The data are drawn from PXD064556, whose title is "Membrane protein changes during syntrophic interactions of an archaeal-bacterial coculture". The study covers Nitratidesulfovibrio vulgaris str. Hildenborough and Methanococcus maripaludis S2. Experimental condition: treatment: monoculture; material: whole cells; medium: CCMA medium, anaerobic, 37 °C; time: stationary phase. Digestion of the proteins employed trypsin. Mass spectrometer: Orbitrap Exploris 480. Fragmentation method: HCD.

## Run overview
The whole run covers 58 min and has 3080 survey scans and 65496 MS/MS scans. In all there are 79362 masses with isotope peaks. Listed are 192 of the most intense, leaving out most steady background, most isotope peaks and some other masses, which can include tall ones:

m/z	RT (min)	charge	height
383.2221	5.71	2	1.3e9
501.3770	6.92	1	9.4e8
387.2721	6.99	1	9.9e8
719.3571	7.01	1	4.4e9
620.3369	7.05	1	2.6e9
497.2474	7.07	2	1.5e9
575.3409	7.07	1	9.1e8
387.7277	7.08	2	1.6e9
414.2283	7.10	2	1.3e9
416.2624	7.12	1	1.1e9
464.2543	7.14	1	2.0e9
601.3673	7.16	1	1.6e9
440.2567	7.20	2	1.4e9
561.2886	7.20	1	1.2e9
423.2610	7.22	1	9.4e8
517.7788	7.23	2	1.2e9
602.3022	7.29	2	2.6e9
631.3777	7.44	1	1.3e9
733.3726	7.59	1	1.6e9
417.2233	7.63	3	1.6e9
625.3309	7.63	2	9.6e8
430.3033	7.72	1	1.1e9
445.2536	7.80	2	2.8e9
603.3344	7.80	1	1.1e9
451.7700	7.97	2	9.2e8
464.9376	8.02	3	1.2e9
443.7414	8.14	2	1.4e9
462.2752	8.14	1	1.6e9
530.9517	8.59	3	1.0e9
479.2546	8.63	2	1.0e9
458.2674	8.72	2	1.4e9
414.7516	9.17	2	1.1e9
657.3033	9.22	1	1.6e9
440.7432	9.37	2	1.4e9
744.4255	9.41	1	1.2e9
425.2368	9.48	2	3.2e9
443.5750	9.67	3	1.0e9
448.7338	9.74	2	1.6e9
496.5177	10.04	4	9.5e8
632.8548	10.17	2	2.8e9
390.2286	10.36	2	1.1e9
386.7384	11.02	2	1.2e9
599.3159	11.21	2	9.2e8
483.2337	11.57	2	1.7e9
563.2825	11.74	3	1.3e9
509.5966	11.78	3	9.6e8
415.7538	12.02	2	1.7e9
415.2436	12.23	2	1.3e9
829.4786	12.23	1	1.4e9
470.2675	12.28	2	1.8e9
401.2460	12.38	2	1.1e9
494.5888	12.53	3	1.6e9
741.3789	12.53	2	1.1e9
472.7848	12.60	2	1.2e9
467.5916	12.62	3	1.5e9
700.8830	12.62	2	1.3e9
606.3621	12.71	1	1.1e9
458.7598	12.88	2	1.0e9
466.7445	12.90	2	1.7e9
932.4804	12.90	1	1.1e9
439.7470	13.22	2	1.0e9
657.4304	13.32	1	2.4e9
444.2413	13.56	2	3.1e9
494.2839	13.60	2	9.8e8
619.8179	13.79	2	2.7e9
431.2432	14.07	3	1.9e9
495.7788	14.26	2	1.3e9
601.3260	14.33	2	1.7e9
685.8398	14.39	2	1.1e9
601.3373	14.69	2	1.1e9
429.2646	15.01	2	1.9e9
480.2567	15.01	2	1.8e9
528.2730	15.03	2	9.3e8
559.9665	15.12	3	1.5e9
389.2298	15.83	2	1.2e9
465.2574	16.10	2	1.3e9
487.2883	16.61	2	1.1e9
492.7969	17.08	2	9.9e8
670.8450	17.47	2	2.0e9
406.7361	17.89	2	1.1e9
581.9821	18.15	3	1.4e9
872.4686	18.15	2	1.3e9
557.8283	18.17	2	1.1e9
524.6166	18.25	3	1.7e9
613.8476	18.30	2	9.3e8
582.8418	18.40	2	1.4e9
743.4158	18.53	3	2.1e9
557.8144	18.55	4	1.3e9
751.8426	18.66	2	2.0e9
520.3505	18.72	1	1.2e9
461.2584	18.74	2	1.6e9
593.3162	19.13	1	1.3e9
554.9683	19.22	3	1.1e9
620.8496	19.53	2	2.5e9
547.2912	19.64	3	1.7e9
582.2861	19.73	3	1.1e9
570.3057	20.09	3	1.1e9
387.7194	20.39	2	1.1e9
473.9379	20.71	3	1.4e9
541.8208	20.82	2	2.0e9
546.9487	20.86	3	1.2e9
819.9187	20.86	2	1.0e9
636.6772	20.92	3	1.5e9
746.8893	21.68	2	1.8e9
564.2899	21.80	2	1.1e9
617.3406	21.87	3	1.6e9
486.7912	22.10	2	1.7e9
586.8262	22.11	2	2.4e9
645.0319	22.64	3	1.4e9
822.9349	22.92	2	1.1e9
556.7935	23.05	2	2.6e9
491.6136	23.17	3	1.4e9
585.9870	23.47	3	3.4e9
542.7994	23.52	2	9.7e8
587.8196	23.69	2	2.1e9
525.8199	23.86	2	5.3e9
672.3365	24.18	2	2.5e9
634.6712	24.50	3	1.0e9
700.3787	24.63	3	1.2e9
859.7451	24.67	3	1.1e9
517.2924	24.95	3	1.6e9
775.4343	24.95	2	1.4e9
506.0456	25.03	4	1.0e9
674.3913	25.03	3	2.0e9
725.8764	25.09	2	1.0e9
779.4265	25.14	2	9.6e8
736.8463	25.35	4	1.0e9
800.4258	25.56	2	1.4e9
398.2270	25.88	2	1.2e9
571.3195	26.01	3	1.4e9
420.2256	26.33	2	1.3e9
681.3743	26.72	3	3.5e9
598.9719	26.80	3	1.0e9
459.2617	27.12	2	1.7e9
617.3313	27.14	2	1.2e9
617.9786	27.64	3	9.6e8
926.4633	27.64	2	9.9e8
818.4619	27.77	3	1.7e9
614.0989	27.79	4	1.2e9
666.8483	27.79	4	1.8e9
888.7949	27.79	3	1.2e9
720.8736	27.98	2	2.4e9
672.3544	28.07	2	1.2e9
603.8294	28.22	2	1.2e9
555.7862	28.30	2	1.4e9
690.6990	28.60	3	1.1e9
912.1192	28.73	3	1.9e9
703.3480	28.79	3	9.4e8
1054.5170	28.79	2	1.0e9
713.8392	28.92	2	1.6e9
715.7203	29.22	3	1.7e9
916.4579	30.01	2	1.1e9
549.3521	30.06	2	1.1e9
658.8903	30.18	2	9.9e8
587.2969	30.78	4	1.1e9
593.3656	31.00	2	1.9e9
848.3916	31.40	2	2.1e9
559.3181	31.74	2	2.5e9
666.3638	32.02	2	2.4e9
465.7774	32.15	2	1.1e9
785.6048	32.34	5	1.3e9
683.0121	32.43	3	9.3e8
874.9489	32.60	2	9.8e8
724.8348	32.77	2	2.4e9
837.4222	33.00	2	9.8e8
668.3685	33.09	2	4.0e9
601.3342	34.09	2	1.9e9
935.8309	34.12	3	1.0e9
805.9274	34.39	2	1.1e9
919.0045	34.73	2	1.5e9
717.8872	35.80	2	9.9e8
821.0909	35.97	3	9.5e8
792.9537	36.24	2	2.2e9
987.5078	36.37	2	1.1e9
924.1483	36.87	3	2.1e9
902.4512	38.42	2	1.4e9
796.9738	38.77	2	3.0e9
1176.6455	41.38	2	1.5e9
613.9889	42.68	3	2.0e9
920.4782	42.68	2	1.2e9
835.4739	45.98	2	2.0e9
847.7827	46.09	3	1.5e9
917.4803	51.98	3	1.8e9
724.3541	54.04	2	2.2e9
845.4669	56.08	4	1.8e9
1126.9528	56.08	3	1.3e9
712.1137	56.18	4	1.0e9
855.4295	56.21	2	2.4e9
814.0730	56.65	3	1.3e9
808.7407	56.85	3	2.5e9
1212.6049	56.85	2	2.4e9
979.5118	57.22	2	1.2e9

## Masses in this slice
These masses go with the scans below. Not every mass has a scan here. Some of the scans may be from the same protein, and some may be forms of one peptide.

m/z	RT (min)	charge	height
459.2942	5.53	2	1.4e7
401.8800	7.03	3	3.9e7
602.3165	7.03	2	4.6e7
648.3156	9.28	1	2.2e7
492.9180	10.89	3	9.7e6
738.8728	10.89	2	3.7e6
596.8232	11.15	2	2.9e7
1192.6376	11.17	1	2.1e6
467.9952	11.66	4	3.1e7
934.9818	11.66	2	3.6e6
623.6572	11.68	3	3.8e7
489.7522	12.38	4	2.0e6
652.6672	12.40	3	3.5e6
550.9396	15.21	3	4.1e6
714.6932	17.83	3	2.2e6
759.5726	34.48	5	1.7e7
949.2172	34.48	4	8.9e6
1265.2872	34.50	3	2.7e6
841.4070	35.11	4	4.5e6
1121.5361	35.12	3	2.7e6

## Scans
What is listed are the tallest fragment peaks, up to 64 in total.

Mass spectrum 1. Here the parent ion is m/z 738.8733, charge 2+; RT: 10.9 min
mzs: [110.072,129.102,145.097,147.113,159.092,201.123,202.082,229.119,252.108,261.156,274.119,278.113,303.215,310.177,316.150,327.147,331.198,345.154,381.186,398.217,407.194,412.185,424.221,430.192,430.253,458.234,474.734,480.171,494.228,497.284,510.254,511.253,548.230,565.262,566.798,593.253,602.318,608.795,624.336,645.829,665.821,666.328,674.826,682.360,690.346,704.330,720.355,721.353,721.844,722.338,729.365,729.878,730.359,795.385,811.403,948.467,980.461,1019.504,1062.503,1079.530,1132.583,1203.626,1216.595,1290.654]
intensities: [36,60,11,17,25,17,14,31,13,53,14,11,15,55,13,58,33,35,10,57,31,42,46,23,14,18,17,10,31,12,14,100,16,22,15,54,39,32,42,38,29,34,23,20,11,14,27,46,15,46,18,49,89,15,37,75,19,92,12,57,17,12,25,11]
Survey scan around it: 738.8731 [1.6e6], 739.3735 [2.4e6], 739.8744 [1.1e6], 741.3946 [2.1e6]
Putative peptide: WSAIAHENAVHNK
Confidence: 99%
Protein: Acetyl-CoA C-acetyltransferase (MMP1212, Q6LXY2)
Fragment assignments: y9 at 1019.504 | p-NH3^2+ at 730.359 | y8 at 948.467 | y1-H2O at 129.102 | b3-H2O at 327.147 | b10 at 1079.530 | y3 at 398.217 | y2 at 261.156 | p-H2O^2+ at 729.878 | y11^2+ at 602.318 | y12^2+ at 645.829 | y7 at 811.403 | Imm-H at 110.072 | b3 at 345.154 | b6 at 666.328 | b11^2+ at 608.795 | b12^2+ at 665.821 | Imm-W at 159.092 | b11 at 1216.595 | y6 at 682.360 | b9 at 980.461 | b4 at 458.234 | y10 at 1132.583 | y8^2+ at 474.734 | y1 at 147.113 | b7 at 795.385 | y10^2+ at 566.798 | y9^2+ at 510.254 | b2 at 274.119 | int. HN at 252.108 | b10-NH3 at 1062.503 | y4 at 497.284 | y11 at 1203.626 | y12 at 1290.654 | y3-NH3 at 381.186

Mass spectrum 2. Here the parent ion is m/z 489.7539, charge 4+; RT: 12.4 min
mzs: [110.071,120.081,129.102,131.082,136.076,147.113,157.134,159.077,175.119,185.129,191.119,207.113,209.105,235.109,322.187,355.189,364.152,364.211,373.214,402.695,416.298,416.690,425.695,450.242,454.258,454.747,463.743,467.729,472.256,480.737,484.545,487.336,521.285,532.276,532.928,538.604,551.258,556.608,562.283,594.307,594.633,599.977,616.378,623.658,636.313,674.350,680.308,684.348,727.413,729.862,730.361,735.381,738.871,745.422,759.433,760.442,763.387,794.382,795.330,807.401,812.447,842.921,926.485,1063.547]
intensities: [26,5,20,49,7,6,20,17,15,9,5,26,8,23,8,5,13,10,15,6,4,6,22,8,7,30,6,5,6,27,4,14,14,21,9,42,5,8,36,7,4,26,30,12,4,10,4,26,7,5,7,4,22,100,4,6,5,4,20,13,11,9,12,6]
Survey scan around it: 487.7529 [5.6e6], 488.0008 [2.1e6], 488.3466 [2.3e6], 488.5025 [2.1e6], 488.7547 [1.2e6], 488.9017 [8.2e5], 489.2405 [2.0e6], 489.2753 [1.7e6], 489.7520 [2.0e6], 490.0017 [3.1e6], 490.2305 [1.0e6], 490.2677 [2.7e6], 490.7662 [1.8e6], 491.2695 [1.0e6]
Putative peptide: SAIAHENAVHNKYAQFR
Confidence: 99%
Protein: Acetyl-CoA C-acetyltransferase (MMP1212, Q6LXY2)
Fragment assignments: a2 at 131.082 | y13^3+ at 538.604 | y14^3+ at 562.283 | y5 at 684.348 | Imm-H at 110.071 | y15^3+ at 599.977 | int. YA-CO at 207.113 | int. YA at 235.109 | y12^2+ at 738.871 | y8^2+ at 532.276 | int. AI-CO at 157.134 | b2 at 159.077 | y1 at 175.119 | y4 at 521.285 | y13^2+ at 807.401 | y7 at 926.485 | y16^3+ at 623.658 | y6 at 812.447 | y11^2+ at 674.350 | int. AI at 185.129 | y14^2+ at 842.921 | int. AH at 209.105 | y2 at 322.187 | y3 at 450.242 | Imm-Y at 136.076 | y12-NH3^2+ at 730.361 | y7^2+ at 463.743 | y8 at 1063.547 | y12-H2O^2+ at 729.862 | Imm-F at 120.081 | y8^3+ at 355.189 | b8 at 794.382 | b16^3+ at 594.633

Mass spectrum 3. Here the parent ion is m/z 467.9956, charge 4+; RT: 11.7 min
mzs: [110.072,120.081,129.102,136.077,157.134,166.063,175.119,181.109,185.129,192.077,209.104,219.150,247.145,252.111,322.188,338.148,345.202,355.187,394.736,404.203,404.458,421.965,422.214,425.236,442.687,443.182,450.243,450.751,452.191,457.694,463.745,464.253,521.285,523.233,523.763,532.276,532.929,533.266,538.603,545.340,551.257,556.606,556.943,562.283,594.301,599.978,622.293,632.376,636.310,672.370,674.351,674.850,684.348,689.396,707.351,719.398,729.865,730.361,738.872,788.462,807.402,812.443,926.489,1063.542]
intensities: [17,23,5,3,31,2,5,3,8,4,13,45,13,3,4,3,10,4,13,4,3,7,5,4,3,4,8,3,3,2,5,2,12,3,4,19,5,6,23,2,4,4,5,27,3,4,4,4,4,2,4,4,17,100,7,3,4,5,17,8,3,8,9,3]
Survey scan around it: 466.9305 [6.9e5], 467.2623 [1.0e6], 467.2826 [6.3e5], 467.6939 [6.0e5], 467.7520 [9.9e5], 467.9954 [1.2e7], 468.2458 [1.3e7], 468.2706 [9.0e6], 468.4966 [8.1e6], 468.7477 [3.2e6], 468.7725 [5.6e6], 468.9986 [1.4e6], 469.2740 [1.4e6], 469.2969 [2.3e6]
Compared with scan 2, the neutral mass is about 87.03 Da lighter. The peaks in common include scan 2's y8^2+, y8^3+, y11^2+, y12^2+, y13^2+, y13^3+, y14^3+ and y15^3+. Shifted by that mass: scan 2's b8 to 707.351 (b7 here).
Putative peptide: AIAHENAVHNKYAQFR
Confidence: 99%
Protein: Acetyl-CoA C-acetyltransferase (MMP1212, Q6LXY2)
Fragment assignments: a2 at 157.134 | y14^3+ at 562.283 | y13^3+ at 538.603 | Imm-F at 120.081 | y8^2+ at 532.276 | y12^2+ at 738.872 | Imm-H at 110.072 | y5 at 684.348 | int. AH at 209.104 | y4 at 521.285 | y7 at 926.489 | b2 at 185.129 | y3 at 450.243 | y6 at 812.443 | y14^4+ at 421.965 | b7 at 707.351 | y1 at 175.119 | y7^2+ at 463.745 | int. NAVH at 422.214 | y12-NH3^2+ at 730.361 | y12-H2O^2+ at 729.865 | y13^4+ at 404.203 | y8^3+ at 355.187 | b12^2+ at 674.850 | y2 at 322.188 | y11^2+ at 674.351 | y15^3+ at 599.978 | y8-NH3^2+ at 523.763 | b6 at 636.310 | y13^2+ at 807.402 | int. AH-CO at 181.109 | y13^4+ isotope at 404.458 | y8 at 1063.542 | int. AHEN at 452.191 | int. AHE at 338.148 | int. HN at 252.111 | Imm-Y at 136.077

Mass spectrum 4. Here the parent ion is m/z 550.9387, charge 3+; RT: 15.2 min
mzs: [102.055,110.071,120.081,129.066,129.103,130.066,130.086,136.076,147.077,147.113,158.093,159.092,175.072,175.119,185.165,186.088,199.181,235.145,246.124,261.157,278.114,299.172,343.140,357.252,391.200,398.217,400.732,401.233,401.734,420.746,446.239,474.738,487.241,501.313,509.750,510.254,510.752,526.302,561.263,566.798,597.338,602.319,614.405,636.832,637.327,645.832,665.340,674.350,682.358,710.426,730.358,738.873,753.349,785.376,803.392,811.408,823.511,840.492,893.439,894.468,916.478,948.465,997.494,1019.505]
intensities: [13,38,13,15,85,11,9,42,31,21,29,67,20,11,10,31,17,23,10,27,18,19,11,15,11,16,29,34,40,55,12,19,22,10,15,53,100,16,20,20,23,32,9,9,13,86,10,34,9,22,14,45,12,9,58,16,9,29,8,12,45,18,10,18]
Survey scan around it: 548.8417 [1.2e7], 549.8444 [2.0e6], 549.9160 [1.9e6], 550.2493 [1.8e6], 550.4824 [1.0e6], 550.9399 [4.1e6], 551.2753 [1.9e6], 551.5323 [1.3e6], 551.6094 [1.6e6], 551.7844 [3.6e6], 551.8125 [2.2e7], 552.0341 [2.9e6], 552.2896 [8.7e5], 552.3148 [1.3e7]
Relative to scan 1, this peptide measures about 174.06 Da heavier. Shared peaks include that scan's y7, y8, y8^2+, y9, y9^2+, y10^2+, y11^2+ and y12^2+.
Putative peptide: SSWSAIAHENAVHNK
Confidence: 99%
Protein: Acetyl-CoA C-acetyltransferase (MMP1212, Q6LXY2)
Fragment assignments: y12^2+ at 645.832 | y1-H2O at 129.103 | Imm-W at 159.092 | y9^2+ at 510.254 | y13^2+ at 738.873 | Imm-H at 110.071 | y11^2+ at 602.319 | a2 at 147.077 | y2 at 261.157 | y1 at 147.113 | b2 at 175.072 | y10^2+ at 566.798 | y8^2+ at 474.738 | y9 at 1019.505 | y8 at 948.465 | y3 at 398.217 | y7 at 811.408 | y13-NH3^2+ at 730.358 | Imm-E at 102.055 | b3-H2O at 343.140 | y6-NH3 at 665.340 | y1-NH3 at 130.086 | y6 at 682.358 | y12-H2O^2+ at 636.832

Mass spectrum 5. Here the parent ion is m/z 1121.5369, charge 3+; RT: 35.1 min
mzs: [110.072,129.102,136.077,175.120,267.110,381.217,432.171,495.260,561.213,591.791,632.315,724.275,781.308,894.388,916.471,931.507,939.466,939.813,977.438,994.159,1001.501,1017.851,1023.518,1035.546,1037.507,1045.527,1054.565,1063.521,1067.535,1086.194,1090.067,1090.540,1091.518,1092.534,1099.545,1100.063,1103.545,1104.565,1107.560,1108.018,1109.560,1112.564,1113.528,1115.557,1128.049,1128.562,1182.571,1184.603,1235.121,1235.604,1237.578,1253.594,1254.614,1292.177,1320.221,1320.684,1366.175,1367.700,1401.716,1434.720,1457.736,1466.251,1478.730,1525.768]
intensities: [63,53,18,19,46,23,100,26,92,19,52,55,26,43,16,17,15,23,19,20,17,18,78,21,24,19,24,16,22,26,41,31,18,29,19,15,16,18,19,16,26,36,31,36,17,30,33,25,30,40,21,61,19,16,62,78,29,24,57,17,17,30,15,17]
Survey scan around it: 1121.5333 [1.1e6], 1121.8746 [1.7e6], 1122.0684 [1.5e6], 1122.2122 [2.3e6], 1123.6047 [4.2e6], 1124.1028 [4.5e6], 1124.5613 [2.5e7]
Putative peptide: YMHEYGLTIEQLSSWSAIAHENAVHNKYA
Confidence: 99%
Protein: Acetyl-CoA C-acetyltransferase (MMP1212, Q6LXY2)
Fragment assignments: b3 at 432.171 | b4 at 561.213 | Imm-H at 110.072 | y11 at 1253.594 | y25^2+ at 1401.716 | b5 at 724.275 | y5 at 632.315 | int. HE at 267.110 | b7 at 894.388 | y11-H2O at 1235.604 | p-H2O^3+ at 1115.557 | y10 at 1182.571 | y22^2+ at 1235.121 | y26^2+ at 1466.251 | b24^2+ at 1366.175 | b6 at 781.308 | y4 at 495.260 | y21^2+ at 1184.603 | y3 at 381.217 | b10 at 1237.578 | y9 at 1045.527 | b8-H2O at 977.438 | y10^2+ at 591.791 | Imm-Y at 136.077 | y20^2+ at 1128.049 | y27-H2O^2+ at 1525.768 | y26-NH3^2+ at 1457.736 | y19^2+ at 1063.521 | y8 at 916.471 | b12 at 1478.730

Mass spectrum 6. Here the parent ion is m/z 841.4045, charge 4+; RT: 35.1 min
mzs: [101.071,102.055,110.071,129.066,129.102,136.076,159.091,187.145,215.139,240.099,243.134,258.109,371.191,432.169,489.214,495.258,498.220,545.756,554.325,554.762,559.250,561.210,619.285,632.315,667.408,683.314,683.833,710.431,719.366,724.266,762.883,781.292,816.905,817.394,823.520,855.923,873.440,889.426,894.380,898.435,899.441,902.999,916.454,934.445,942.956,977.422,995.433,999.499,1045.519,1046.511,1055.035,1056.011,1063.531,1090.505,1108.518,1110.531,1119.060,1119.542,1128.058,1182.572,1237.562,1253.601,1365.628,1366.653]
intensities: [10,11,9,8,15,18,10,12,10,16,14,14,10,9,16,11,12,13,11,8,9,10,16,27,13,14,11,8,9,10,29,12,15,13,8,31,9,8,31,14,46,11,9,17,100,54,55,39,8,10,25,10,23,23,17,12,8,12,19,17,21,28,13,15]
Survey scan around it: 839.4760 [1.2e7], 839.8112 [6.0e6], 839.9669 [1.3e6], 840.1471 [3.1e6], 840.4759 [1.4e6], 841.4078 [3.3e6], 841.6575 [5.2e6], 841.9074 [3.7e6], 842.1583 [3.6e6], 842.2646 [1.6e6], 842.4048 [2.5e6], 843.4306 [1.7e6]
Same neutral mass as scan 5, in a different charge state and at about the same time. The peaks in common include scan 5's y4, y5, y8, y9, y10, y11, y19^2+ and y20^2+.
Putative peptide: YMHEYGLTIEQLSSWSAIAHENAVHNKYA
Confidence: 99%
Protein: Acetyl-CoA C-acetyltransferase (MMP1212, Q6LXY2)
Fragment assignments: y17^2+ at 942.956 | b8 at 995.433 | b8-H2O at 977.422 | y16^2+ at 899.441 | y18^2+ at 999.499 | b7 at 894.380 | y15^2+ at 855.923 | y14^2+ at 762.883 | y11 at 1253.601 | y5 at 632.315 | b9-H2O at 1090.505 | y19^2+ at 1063.531 | b10 at 1237.562 | y20^2+ at 1128.058 | Imm-Y at 136.076 | b9 at 1108.518 | y10 at 1182.572 | y17-NH3^2+ at 934.445 | b8-H2O^2+ at 489.214 | b10^2+ at 619.285 | int. EQ-H2O at 240.099 | int. EQ at 258.109 | int. IE at 243.134 | b11^2+ at 683.314 | b9-H2O^2+ at 545.756 | b11 at 1365.628 | b8^2+ at 498.220 | y20-NH3^2+ at 1119.542 | b6 at 781.292 | int. LT-CO at 187.145 | y4 at 495.258 | Imm-E at 102.055 | b4 at 561.210 | Imm-Q at 101.071 | int. LT at 215.139 | Imm-W at 159.091 | int. IEQ at 371.191 | b18-H2O^2+ at 1046.511 | y8 at 916.454 | y13^2+ at 719.366 | Imm-H at 110.071 | b3 at 432.169 | y9 at 1045.519 | b9^2+ at 554.762 | y20-H2O^2+ at 1119.060

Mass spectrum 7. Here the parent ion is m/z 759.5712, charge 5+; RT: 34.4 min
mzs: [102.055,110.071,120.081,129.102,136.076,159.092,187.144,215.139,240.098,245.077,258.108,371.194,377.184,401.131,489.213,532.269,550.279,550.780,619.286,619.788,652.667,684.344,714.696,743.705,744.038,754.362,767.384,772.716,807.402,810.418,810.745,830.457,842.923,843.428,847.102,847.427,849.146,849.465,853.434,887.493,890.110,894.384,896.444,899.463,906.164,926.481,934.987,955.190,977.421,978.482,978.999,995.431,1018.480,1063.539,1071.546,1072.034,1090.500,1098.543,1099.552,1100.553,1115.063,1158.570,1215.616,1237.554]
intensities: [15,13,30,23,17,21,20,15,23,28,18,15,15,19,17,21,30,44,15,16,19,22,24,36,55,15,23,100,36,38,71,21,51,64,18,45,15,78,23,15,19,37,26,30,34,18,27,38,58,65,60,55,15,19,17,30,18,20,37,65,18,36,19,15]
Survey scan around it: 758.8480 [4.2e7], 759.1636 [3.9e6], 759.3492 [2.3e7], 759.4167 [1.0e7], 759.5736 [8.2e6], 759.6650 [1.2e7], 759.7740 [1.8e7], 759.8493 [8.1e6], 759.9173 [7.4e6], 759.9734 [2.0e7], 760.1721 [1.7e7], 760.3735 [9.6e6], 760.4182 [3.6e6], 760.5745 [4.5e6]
Compared with scan 6, the neutral mass is about 431.23 Da heavier. Shared peaks include scan 6's b7, b8, b10 and b10^2+. Moved by the same mass, divided by the ion's charge: that scan's y4 to 926.481 (y7 here), y5 to 1063.539 (y8 here), y13^2+ to 934.987 (y16^2+ here), y14^2+ to 978.482 (y17^2+ here), y15^2+ to 1071.546 (y18^2+ here).
Putative peptide: YMHEYGLTIEQLSSWSAIAHENAVHNKYAQFR
Confidence: 90%
Protein: Acetyl-CoA C-acetyltransferase (MMP1212, Q6LXY2)
Fragment assignments: y20^3+ at 772.716 | y17^2+ at 978.482 | y14^2+ isotope at 843.428 | b8-H2O at 977.421 | b8 at 995.431 | y19^3+ isotope at 744.038 | y14^2+ at 842.923 | y21^3+ at 810.418 | b7 at 894.384 | y19^3+ at 743.705 | y20^2+ at 1158.570 | y13^2+ at 807.402 | y15^2+ at 899.463 | Imm-F at 120.081 | y16^2+ at 934.987 | y18^3+ at 714.696 | int. EQ-H2O at 240.098 | y5 at 684.344 | Imm-W at 159.092 | y8^2+ at 532.269 | int. LT-CO at 187.144 | y17^3+ at 652.667 | y8 at 1063.539 | int. EQ at 258.108 | b9-H2O at 1090.500 | y7 at 926.481 | y19^2+ at 1115.063 | y18^2+ at 1071.546 | b8-H2O^2+ at 489.213 | Imm-Y at 136.076 | b10^2+ isotope at 619.788 | b10 at 1237.554 | Imm-E at 102.055 | int. IEQ at 371.194 | b10^2+ at 619.286 | int. LT at 215.139 | Imm-H at 110.071

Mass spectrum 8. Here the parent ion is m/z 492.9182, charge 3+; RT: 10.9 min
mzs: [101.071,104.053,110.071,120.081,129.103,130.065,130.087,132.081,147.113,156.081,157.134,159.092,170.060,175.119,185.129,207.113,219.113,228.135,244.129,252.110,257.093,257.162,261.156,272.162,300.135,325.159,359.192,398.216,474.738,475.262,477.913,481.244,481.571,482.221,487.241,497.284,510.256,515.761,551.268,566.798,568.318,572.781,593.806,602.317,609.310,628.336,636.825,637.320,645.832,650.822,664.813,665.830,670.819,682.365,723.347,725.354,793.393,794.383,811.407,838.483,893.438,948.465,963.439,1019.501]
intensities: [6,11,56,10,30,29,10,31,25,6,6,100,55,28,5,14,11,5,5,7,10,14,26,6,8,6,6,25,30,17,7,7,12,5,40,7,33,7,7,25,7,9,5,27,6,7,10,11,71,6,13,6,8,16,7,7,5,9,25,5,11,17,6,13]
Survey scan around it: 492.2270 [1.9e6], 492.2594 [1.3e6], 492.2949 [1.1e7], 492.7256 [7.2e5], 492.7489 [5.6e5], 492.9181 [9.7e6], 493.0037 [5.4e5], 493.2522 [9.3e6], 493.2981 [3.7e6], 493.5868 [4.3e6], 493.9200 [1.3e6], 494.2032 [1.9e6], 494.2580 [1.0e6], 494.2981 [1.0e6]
The same neutral mass as scan 1, in a different charge state and at about the same time. The peaks in common include that scan's y7, y8, y8^2+, y9, y9^2+, y10^2+, y11^2+ and y12^2+.
Putative peptide: WSAIAHENAVHNK
Confidence: 99%
Protein: Acetyl-CoA C-acetyltransferase (MMP1212, Q6LXY2)
Fragment assignments: Imm-W at 159.092 | y12^2+ at 645.832 | Imm-H at 110.071 | p-NH3^3+ at 487.241 | y9^2+ at 510.256 | y8^2+ at 474.738 | y1-H2O at 129.103 | y11^2+ at 602.317 | y2 at 261.156 | y10^2+ at 566.798 | y7 at 811.407 | y1 at 147.113 | y3 at 398.216 | y8 at 948.465 | y6 at 682.365 | y9 at 1019.501 | y12-NH3^2+ at 637.320 | y12-H2O^2+ at 636.825 | y1-NH3 at 130.087 | y7-NH3 at 794.383 | y4 at 497.284 | int. HN at 252.110 | y5 at 568.318 | int. SAI at 272.162 | b9-NH3 at 963.439 | int. AI-CO at 157.134 | int. AI at 185.129 | y2-NH3 at 244.129 | y11-NH3^2+ at 593.806 | y7-H2O at 793.393 | b9-NH3^2+ at 482.221

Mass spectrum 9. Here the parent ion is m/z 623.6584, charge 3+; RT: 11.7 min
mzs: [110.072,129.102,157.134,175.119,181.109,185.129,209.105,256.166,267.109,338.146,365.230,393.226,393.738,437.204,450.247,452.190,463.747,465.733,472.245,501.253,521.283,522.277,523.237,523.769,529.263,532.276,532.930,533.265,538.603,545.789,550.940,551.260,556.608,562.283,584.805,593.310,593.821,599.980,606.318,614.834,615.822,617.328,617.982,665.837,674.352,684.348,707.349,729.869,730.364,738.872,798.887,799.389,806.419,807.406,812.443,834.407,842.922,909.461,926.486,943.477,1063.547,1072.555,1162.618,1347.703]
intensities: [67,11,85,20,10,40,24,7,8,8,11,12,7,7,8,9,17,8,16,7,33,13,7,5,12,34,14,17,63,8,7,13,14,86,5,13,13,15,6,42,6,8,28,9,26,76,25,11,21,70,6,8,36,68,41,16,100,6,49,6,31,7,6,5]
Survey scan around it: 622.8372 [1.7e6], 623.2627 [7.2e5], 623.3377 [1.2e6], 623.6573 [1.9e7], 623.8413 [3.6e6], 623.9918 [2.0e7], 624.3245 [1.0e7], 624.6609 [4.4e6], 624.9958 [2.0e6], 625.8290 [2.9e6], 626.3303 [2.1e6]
The same neutral mass as scan 3, at another charge and at about the same time. Recurring here: that scan's y8, y8^2+, y11^2+, y12^2+, y13^2+, y13^3+, y14^3+ and y15^3+.
Putative peptide: AIAHENAVHNKYAQFR
Confidence: 99%
Protein: Acetyl-CoA C-acetyltransferase (MMP1212, Q6LXY2)
Fragment assignments: y14^2+ at 842.922 | y14^3+ at 562.283 | a2 at 157.134 | y5 at 684.348 | y12^2+ at 738.872 | y13^2+ at 807.406 | Imm-H at 110.072 | y13^3+ at 538.603 | y7 at 926.486 | y6 at 812.443 | b2 at 185.129 | b8 at 806.419 | y8^2+ at 532.276 | y4 at 521.283 | y8 at 1063.547 | p-NH3^3+ at 617.982 | y11^2+ at 674.352 | b7 at 707.349 | int. AH at 209.105 | y12-NH3^2+ at 730.364 | y1 at 175.119 | y7^2+ at 463.747 | y14-NH3^2+ at 834.407 | b9^2+ at 472.245 | y15^3+ at 599.980 | b11^2+ at 593.310 | b10^2+ at 529.263 | b4 at 393.226 | a4 at 365.230 | y12-H2O^2+ at 729.869 | int. AH-CO at 181.109 | b12-H2O^2+ at 665.837 | int. AHEN at 452.190 | y13-NH3^2+ isotope at 799.389 | y3 at 450.247 | int. AHE at 338.146 | y10^2+ at 617.328 | int. HE at 267.109 | b3 at 256.166 | y13-NH3^2+ at 798.887 | y9 at 1162.618 | b9 at 943.477 | y7-NH3 at 909.461 | y11 at 1347.703

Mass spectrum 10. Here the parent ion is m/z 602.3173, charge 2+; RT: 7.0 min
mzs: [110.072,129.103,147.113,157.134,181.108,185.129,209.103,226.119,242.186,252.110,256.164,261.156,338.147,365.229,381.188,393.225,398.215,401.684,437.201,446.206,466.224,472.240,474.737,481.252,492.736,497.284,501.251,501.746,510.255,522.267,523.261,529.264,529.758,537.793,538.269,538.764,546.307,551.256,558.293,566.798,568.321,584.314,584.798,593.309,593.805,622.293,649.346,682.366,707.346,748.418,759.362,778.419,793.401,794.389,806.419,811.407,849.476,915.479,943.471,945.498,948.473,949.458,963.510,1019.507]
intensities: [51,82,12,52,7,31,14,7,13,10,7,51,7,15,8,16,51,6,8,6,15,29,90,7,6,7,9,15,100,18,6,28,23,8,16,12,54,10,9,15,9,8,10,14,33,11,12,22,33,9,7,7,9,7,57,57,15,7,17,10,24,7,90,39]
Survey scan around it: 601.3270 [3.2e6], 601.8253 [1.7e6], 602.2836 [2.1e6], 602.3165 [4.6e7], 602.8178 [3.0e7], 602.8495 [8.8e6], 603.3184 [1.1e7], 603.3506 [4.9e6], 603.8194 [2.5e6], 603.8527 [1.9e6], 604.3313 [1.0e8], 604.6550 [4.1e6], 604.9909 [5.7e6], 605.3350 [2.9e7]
Compared with scan 1, the neutral mass is about 273.11 Da lighter. The peaks in common include scan 1's y4, y6, y7, y8, y8^2+, y9, y9^2+ and y10^2+. Shifted by that mass: scan 1's b6 to 393.225 (b4 here), b7 to 522.267 (b5 here), b9 to 707.346 (b7 here), b10 to 806.419 (b8 here), b11 to 943.471 (b9 here).
Putative peptide: AIAHENAVHNK
Confidence: 99%
Protein: Acetyl-CoA C-acetyltransferase (MMP1212, Q6LXY2)
Fragment assignments: y9^2+ at 510.255 | y8^2+ at 474.737 | y1-H2O at 129.103 | y7 at 811.407 | b8 at 806.419 | a2 at 157.134 | Imm-H at 110.072 | y3 at 398.215 | y2 at 261.156 | y9 at 1019.507 | p-NH3^2+ at 593.805 | b7 at 707.346 | b2 at 185.129 | b9^2+ at 472.240 | b10^2+ at 529.264 | y8 at 948.473 | y6 at 682.366 | b5 at 522.267 | b9 at 943.471 | b4 at 393.225 | y9-NH3^2+ at 501.746 | y8-NH3^2+ at 466.224 | y10^2+ at 566.798 | a4 at 365.229 | int. AH at 209.103 | p-H2O^2+ at 593.309 | y1 at 147.113 | int. HN at 252.110 | y9-H2O^2+ at 501.251 | y5 at 568.321 | y7-H2O at 793.401 | y3-NH3 at 381.188 | a8 at 778.419 | int. AH-CO at 181.108 | int. AHE at 338.147 | b3 at 256.164 | a9 at 915.479 | y7-NH3 at 794.389 | y4 at 497.284

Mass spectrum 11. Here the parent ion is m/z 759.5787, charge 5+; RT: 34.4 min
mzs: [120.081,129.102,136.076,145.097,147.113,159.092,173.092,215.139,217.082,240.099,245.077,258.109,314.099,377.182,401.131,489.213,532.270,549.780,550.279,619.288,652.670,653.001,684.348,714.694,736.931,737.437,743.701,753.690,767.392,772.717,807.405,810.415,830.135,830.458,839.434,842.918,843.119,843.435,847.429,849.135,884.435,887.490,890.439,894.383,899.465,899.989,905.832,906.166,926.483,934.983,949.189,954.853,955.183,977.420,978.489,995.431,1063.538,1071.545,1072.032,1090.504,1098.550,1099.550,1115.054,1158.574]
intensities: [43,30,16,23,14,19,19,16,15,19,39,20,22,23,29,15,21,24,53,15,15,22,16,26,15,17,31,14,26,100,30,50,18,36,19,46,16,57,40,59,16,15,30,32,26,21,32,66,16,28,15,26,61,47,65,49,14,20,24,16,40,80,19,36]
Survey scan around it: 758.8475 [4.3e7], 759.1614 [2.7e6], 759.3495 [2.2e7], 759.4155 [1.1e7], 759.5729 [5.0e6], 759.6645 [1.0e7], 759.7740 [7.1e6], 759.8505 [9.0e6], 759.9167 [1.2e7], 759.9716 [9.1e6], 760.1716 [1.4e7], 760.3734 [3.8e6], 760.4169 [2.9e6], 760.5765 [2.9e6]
Same precursor as scan 7 and at about the same time. Shared peaks include scan 7's y17^3+, y18^2+, y18^3+, y19^2+, y19^3+, y20^2+, y20^3+ and y21^3+.
Putative peptide: YMHEYGLTIEQLSSWSAIAHENAVHNKYAQFR
Confidence: 90%
Protein: Acetyl-CoA C-acetyltransferase (MMP1212, Q6LXY2)
Fragment assignments: y20^3+ at 772.717 | y17^2+ at 978.489 | y21^3+ at 810.415 | b8 at 995.431 | b8-H2O at 977.420 | y14^2+ at 842.918 | Imm-F at 120.081 | y20^2+ at 1158.574 | b7 at 894.383 | y19^3+ at 743.701 | y13^2+ at 807.405 | y15-H2O^2+ at 890.439 | y16^2+ at 934.983 | y18^3+ at 714.694 | y15^2+ at 899.465 | y17^3+ isotope at 653.001 | y8^2+ at 532.270 | int. EQ at 258.109 | y18^2+ at 1071.545 | int. EQ-H2O at 240.099 | Imm-W at 159.092 | y19^2+ at 1115.054 | b9-H2O at 1090.504 | y7 at 926.483 | int. LT at 215.139 | y5 at 684.348 | Imm-Y at 136.076 | y17^3+ at 652.670 | b8-H2O^2+ at 489.213 | b10^2+ at 619.288 | y8 at 1063.538

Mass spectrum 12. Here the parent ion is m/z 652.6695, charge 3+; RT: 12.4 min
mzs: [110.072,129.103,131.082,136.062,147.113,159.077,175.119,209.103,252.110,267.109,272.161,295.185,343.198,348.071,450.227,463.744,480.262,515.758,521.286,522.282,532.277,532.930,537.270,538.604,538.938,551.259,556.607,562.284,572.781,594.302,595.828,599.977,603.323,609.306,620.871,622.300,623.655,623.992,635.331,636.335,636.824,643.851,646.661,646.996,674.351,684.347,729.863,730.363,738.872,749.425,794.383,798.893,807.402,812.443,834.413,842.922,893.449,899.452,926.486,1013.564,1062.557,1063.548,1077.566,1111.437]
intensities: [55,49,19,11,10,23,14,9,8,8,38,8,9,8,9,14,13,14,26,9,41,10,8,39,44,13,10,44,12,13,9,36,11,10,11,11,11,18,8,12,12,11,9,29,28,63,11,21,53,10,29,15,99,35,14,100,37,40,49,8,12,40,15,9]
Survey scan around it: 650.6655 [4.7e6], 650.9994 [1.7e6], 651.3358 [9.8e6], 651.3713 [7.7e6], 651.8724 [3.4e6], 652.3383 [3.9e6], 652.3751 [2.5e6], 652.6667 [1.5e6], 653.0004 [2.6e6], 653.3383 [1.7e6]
The same neutral mass as scan 2, in a different charge state and at about the same time. Shared peaks include that scan's y8^2+, y11^2+, y12^2+, y13^2+, y14^2+, y14^3+, y15^3+ and y16^3+.
Putative peptide: SAIAHENAVHNKYAQFR
Confidence: 99%
Protein: Acetyl-CoA C-acetyltransferase (MMP1212, Q6LXY2)
Fragment assignments: y14^2+ at 842.922 | y13^2+ at 807.402 | y5 at 684.347 | Imm-H at 110.072 | y12^2+ at 738.872 | y7 at 926.486 | y14^3+ at 562.284 | y8^2+ at 532.277 | y8 at 1063.548 | b3 at 272.161 | b9 at 893.449 | y15^3+ at 599.977 | y6 at 812.443 | p-NH3^3+ at 646.996 | b8 at 794.383 | y11^2+ at 674.351 | y4 at 521.286 | b2 at 159.077 | y12-NH3^2+ at 730.363 | a2 at 131.082 | y16^3+ isotope at 623.992 | y13-NH3^2+ at 798.893 | y1 at 175.119 | y14-NH3^2+ at 834.413 | b10^2+ at 515.758 | y7^2+ at 463.744 | b5 at 480.262 | b11^2+ at 572.781 | b12^2+ at 636.824 | y12-H2O^2+ at 729.863 | y16^3+ at 623.655 | b6 at 609.306 | b4 at 343.198 | p-H2O^3+ at 646.661 | int. AH at 209.103 | int. HE at 267.109 | int. HN at 252.110

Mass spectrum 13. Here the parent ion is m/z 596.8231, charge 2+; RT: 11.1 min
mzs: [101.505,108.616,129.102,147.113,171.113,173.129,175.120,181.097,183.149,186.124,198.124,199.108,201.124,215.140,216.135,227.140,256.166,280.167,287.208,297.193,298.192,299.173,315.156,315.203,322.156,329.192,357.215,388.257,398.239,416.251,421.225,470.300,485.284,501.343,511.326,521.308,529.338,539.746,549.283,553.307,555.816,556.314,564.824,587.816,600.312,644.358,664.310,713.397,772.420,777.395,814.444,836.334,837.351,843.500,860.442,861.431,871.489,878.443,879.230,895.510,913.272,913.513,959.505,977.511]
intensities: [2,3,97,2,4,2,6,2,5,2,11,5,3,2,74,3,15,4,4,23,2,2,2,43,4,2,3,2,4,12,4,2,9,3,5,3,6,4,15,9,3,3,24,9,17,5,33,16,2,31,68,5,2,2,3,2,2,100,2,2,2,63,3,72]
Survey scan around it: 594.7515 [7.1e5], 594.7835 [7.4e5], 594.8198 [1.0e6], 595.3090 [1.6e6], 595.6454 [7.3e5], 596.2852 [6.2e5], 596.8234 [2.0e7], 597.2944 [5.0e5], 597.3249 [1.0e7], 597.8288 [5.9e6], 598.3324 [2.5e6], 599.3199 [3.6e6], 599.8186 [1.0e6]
Putative peptide: SKVTIDQVM(+15.99)R
Confidence: 99%
Protein: Acetyl-CoA C-acetyltransferase (MMP1212, Q6LXY2)
Fragment assignments: y7 at 878.443 | b2 at 216.135 | y8 at 977.511 | y7-CH4SO at 814.444 | y8-CH4SO at 913.513 | b3 at 315.203 | y5 at 664.310 | y6 at 777.395 | p-CH4SO^2+ at 564.824 | b3-H2O at 297.193 | y5-CH4SO at 600.312 | y6-CH4SO at 713.397 | b5-H2O^2+ at 256.166 | y4 at 549.283 | b4 at 416.251 | b2-H2O at 198.124 | y4-CH4SO at 485.284 | y9^2+ at 553.307 | p-H2O^2+ at 587.816 | y1 at 175.120 | b5 at 529.338 | b5-H2O at 511.326 | b2-NH3 at 199.108 | b6 at 644.358 | b4-H2O at 398.239 | y2 at 322.156 | y3 at 421.225 | a3 at 287.208 | y9-CH4SO^2+ at 521.308 | int. VT at 201.124 | y8-H2O at 959.505 | a5 at 501.343 | a8 at 843.500 | b8 at 871.489 | int. VT-CO at 173.129 | a4 at 388.257 | b7 at 772.420 | int. TI at 215.140

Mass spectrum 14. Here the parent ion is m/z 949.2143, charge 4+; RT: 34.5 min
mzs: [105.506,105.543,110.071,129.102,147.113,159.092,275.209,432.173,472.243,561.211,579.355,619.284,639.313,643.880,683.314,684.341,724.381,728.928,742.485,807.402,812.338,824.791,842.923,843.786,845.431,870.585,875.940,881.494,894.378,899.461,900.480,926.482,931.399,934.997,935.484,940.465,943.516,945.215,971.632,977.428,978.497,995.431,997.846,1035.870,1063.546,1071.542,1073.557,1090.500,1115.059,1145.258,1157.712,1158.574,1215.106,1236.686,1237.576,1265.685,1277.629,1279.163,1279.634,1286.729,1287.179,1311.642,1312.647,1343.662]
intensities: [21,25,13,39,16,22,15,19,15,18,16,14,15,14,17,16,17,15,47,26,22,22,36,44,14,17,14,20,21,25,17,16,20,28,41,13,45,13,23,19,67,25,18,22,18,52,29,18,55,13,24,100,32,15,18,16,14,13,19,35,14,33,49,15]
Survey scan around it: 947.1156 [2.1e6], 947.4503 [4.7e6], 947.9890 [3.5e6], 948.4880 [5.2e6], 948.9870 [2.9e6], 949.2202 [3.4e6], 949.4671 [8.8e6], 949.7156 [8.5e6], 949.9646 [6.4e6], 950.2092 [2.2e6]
The same neutral mass as scan 7, at another charge and at about the same time. The peaks in common include scan 7's y13^2+, y14^2+, y15^2+, y16^2+, y17^2+, y18^2+, y19^2+ and y20^2+.
Putative peptide: YMHEYGLTIEQLSSWSAIAHENAVHNKYAQFR
Confidence: 99%
Protein: Acetyl-CoA C-acetyltransferase (MMP1212, Q6LXY2)
Fragment assignments: y20^2+ at 1158.574 | y17^2+ at 978.497 | y19^2+ at 1115.059 | y18^2+ at 1071.542 | y14^2+ at 842.923 | y21^2+ at 1215.106 | y16^2+ at 934.997 | y13^2+ at 807.402 | b8 at 995.431 | y15^2+ at 899.461 | Imm-W at 159.092 | b7 at 894.378 | b3 at 432.173 | b8-H2O at 977.428 | b9-H2O at 1090.500 | b10 at 1237.576 | y8 at 1063.546 | b4 at 561.211 | b11^2+ at 683.314 | y5 at 684.341 | y7 at 926.482 | y23^2+ at 1343.662 | int. TIEQ at 472.243 | b10^2+ at 619.284 | Imm-H at 110.071 | y22^2+ at 1279.163

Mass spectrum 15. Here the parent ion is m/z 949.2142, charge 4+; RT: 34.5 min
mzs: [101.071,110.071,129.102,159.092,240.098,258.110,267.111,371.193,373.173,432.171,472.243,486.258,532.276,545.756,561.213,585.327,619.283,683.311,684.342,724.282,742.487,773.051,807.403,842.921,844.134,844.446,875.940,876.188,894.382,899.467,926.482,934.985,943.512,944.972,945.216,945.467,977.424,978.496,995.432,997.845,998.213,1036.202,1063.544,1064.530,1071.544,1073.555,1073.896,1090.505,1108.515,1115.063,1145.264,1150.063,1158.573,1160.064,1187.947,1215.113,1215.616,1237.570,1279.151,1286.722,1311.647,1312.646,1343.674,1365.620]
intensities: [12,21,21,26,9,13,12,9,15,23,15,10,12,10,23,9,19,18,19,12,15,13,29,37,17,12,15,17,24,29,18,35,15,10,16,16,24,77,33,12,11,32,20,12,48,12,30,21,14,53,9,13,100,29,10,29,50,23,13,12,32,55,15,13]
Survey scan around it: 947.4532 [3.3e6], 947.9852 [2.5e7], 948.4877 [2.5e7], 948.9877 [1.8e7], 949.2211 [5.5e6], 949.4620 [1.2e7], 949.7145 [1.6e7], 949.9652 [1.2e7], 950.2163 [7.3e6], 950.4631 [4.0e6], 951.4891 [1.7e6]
Same precursor as scan 14 and at about the same time. Recurring here: that scan's y16^2+, y17^2+, y18^2+, y19^2+, y20^2+, y21^2+, y22^2+ and y23^2+.
Putative peptide: YMHEYGLTIEQLSSWSAIAHENAVHNKYAQFR
Confidence: 99%
Protein: Acetyl-CoA C-acetyltransferase (MMP1212, Q6LXY2)
Fragment assignments: y20^2+ at 1158.573 | y17^2+ at 978.496 | y19^2+ at 1115.063 | y21^2+ isotope at 1215.616 | y18^2+ at 1071.544 | y14^2+ at 842.921 | y16^2+ at 934.985 | b8 at 995.432 | y15^2+ at 899.467 | y21^2+ at 1215.113 | y13^2+ at 807.403 | Imm-W at 159.092 | b8-H2O at 977.424 | b7 at 894.382 | b10 at 1237.570 | b3 at 432.171 | b4 at 561.213 | Imm-H at 110.071 | b9-H2O at 1090.505 | y8 at 1063.544 | y5 at 684.342 | b10^2+ at 619.283 | y7 at 926.482 | b11^2+ at 683.311 | int. TIEQ at 472.243 | y23^2+ at 1343.674 | b9 at 1108.515 | y20-NH3^2+ at 1150.063 | y22^2+ at 1279.151 | b11 at 1365.620 | int. EQ at 258.110 | b5 at 724.282 | int. HE at 267.111 | y8^2+ at 532.276 | Imm-Q at 101.071 | b9-H2O^2+ at 545.756 | int. EQ-H2O at 240.098 | int. IEQ at 371.193

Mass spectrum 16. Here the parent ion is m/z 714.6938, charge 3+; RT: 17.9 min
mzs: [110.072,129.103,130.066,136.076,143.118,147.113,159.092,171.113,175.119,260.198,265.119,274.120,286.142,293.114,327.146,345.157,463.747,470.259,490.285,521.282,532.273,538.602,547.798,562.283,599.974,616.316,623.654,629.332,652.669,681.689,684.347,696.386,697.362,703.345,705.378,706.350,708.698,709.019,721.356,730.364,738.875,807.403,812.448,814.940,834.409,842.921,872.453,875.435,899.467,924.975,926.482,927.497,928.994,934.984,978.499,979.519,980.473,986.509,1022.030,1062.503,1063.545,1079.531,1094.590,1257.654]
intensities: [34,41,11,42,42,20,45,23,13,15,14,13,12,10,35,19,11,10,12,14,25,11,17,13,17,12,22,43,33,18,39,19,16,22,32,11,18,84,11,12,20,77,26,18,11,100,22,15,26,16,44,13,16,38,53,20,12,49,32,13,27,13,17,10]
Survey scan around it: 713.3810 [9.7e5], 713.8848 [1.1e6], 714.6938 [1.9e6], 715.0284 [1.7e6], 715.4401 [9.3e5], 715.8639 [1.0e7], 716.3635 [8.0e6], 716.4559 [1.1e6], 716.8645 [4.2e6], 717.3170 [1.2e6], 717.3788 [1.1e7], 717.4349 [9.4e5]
Against scan 12, this peptide measures about 186.07 Da heavier. The peaks in common include scan 12's y7, y7^2+, y8, y8^2+, y12^2+, y13^2+, y14^2+ and y16^3+. Shifted by that mass: that scan's b2 to 345.157 (b3 here), b8 to 980.473 (b9 here), b9 to 1079.531 (b10 here).
Putative peptide: WSAIAHENAVHNKYAQFR
Confidence: 99%
Protein: Acetyl-CoA C-acetyltransferase (MMP1212, Q6LXY2)
Fragment assignments: y14^2+ at 842.921 | p-NH3^3+ at 709.019 | y13^2+ at 807.403 | y17^2+ at 978.499 | Imm-W at 159.092 | y7 at 926.482 | int. AV-CO at 143.118 | Imm-Y at 136.076 | y5 at 684.347 | y16^2+ at 934.984 | b3-H2O at 327.146 | Imm-H at 110.072 | y17^3+ at 652.669 | y8 at 1063.545 | y6 at 812.448 | y15^2+ at 899.467 | y8^2+ at 532.273 | int. AV at 171.113 | y16^3+ at 623.654 | y12^2+ at 738.875 | b3 at 345.157 | p-H2O^3+ at 708.698 | y4 at 521.282 | b10-NH3 at 1062.503 | b2 at 274.120 | b10 at 1079.531 | y1 at 175.119 | b9 at 980.473 | y12-NH3^2+ at 730.364 | y7^2+ at 463.747 | b13-NH3^2+ at 721.356 | y14-NH3^2+ at 834.409

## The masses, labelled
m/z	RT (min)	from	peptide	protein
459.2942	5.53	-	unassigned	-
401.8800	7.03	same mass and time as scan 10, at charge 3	AIAHENAVHNK	Acetyl-CoA C-acetyltransferase (Q6LXY2)
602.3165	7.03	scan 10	AIAHENAVHNK	Acetyl-CoA C-acetyltransferase (Q6LXY2)
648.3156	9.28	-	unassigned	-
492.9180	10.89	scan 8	WSAIAHENAVHNK	Acetyl-CoA C-acetyltransferase (Q6LXY2)
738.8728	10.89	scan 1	WSAIAHENAVHNK	Acetyl-CoA C-acetyltransferase (Q6LXY2)
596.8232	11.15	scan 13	SKVTIDQVM(+15.99)R	Acetyl-CoA C-acetyltransferase (Q6LXY2)
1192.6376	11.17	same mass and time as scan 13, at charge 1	SKVTIDQVM(+15.99)R	Acetyl-CoA C-acetyltransferase (Q6LXY2)
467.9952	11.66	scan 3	AIAHENAVHNKYAQFR	Acetyl-CoA C-acetyltransferase (Q6LXY2)
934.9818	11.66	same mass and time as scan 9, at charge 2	AIAHENAVHNKYAQFR	Acetyl-CoA C-acetyltransferase (Q6LXY2)
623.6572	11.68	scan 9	AIAHENAVHNKYAQFR	Acetyl-CoA C-acetyltransferase (Q6LXY2)
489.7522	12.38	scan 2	SAIAHENAVHNKYAQFR	Acetyl-CoA C-acetyltransferase (Q6LXY2)
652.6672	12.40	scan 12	SAIAHENAVHNKYAQFR	Acetyl-CoA C-acetyltransferase (Q6LXY2)
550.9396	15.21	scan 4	SSWSAIAHENAVHNK	Acetyl-CoA C-acetyltransferase (Q6LXY2)
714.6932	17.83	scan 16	WSAIAHENAVHNKYAQFR	Acetyl-CoA C-acetyltransferase (Q6LXY2)
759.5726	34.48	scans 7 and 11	YMHEYGLTIEQLSSWSAIAHENAVHNKYAQFR	Acetyl-CoA C-acetyltransferase (Q6LXY2)
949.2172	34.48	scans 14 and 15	YMHEYGLTIEQLSSWSAIAHENAVHNKYAQFR	Acetyl-CoA C-acetyltransferase (Q6LXY2)
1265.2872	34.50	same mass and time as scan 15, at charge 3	YMHEYGLTIEQLSSWSAIAHENAVHNKYAQFR	Acetyl-CoA C-acetyltransferase (Q6LXY2)
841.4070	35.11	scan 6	YMHEYGLTIEQLSSWSAIAHENAVHNKYA	Acetyl-CoA C-acetyltransferase (Q6LXY2)
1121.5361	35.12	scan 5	YMHEYGLTIEQLSSWSAIAHENAVHNKYA	Acetyl-CoA C-acetyltransferase (Q6LXY2)

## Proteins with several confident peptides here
- Scans 1, 2, 3, 4, 5, 6, 7, 8, 9, 10, 11, 12, 13, 14, 15 and 16: 9 peptides of Acetyl-CoA C-acetyltransferase (MMP1212, Q6LXY2). These scans cover residues 152-193 of its 392 residues.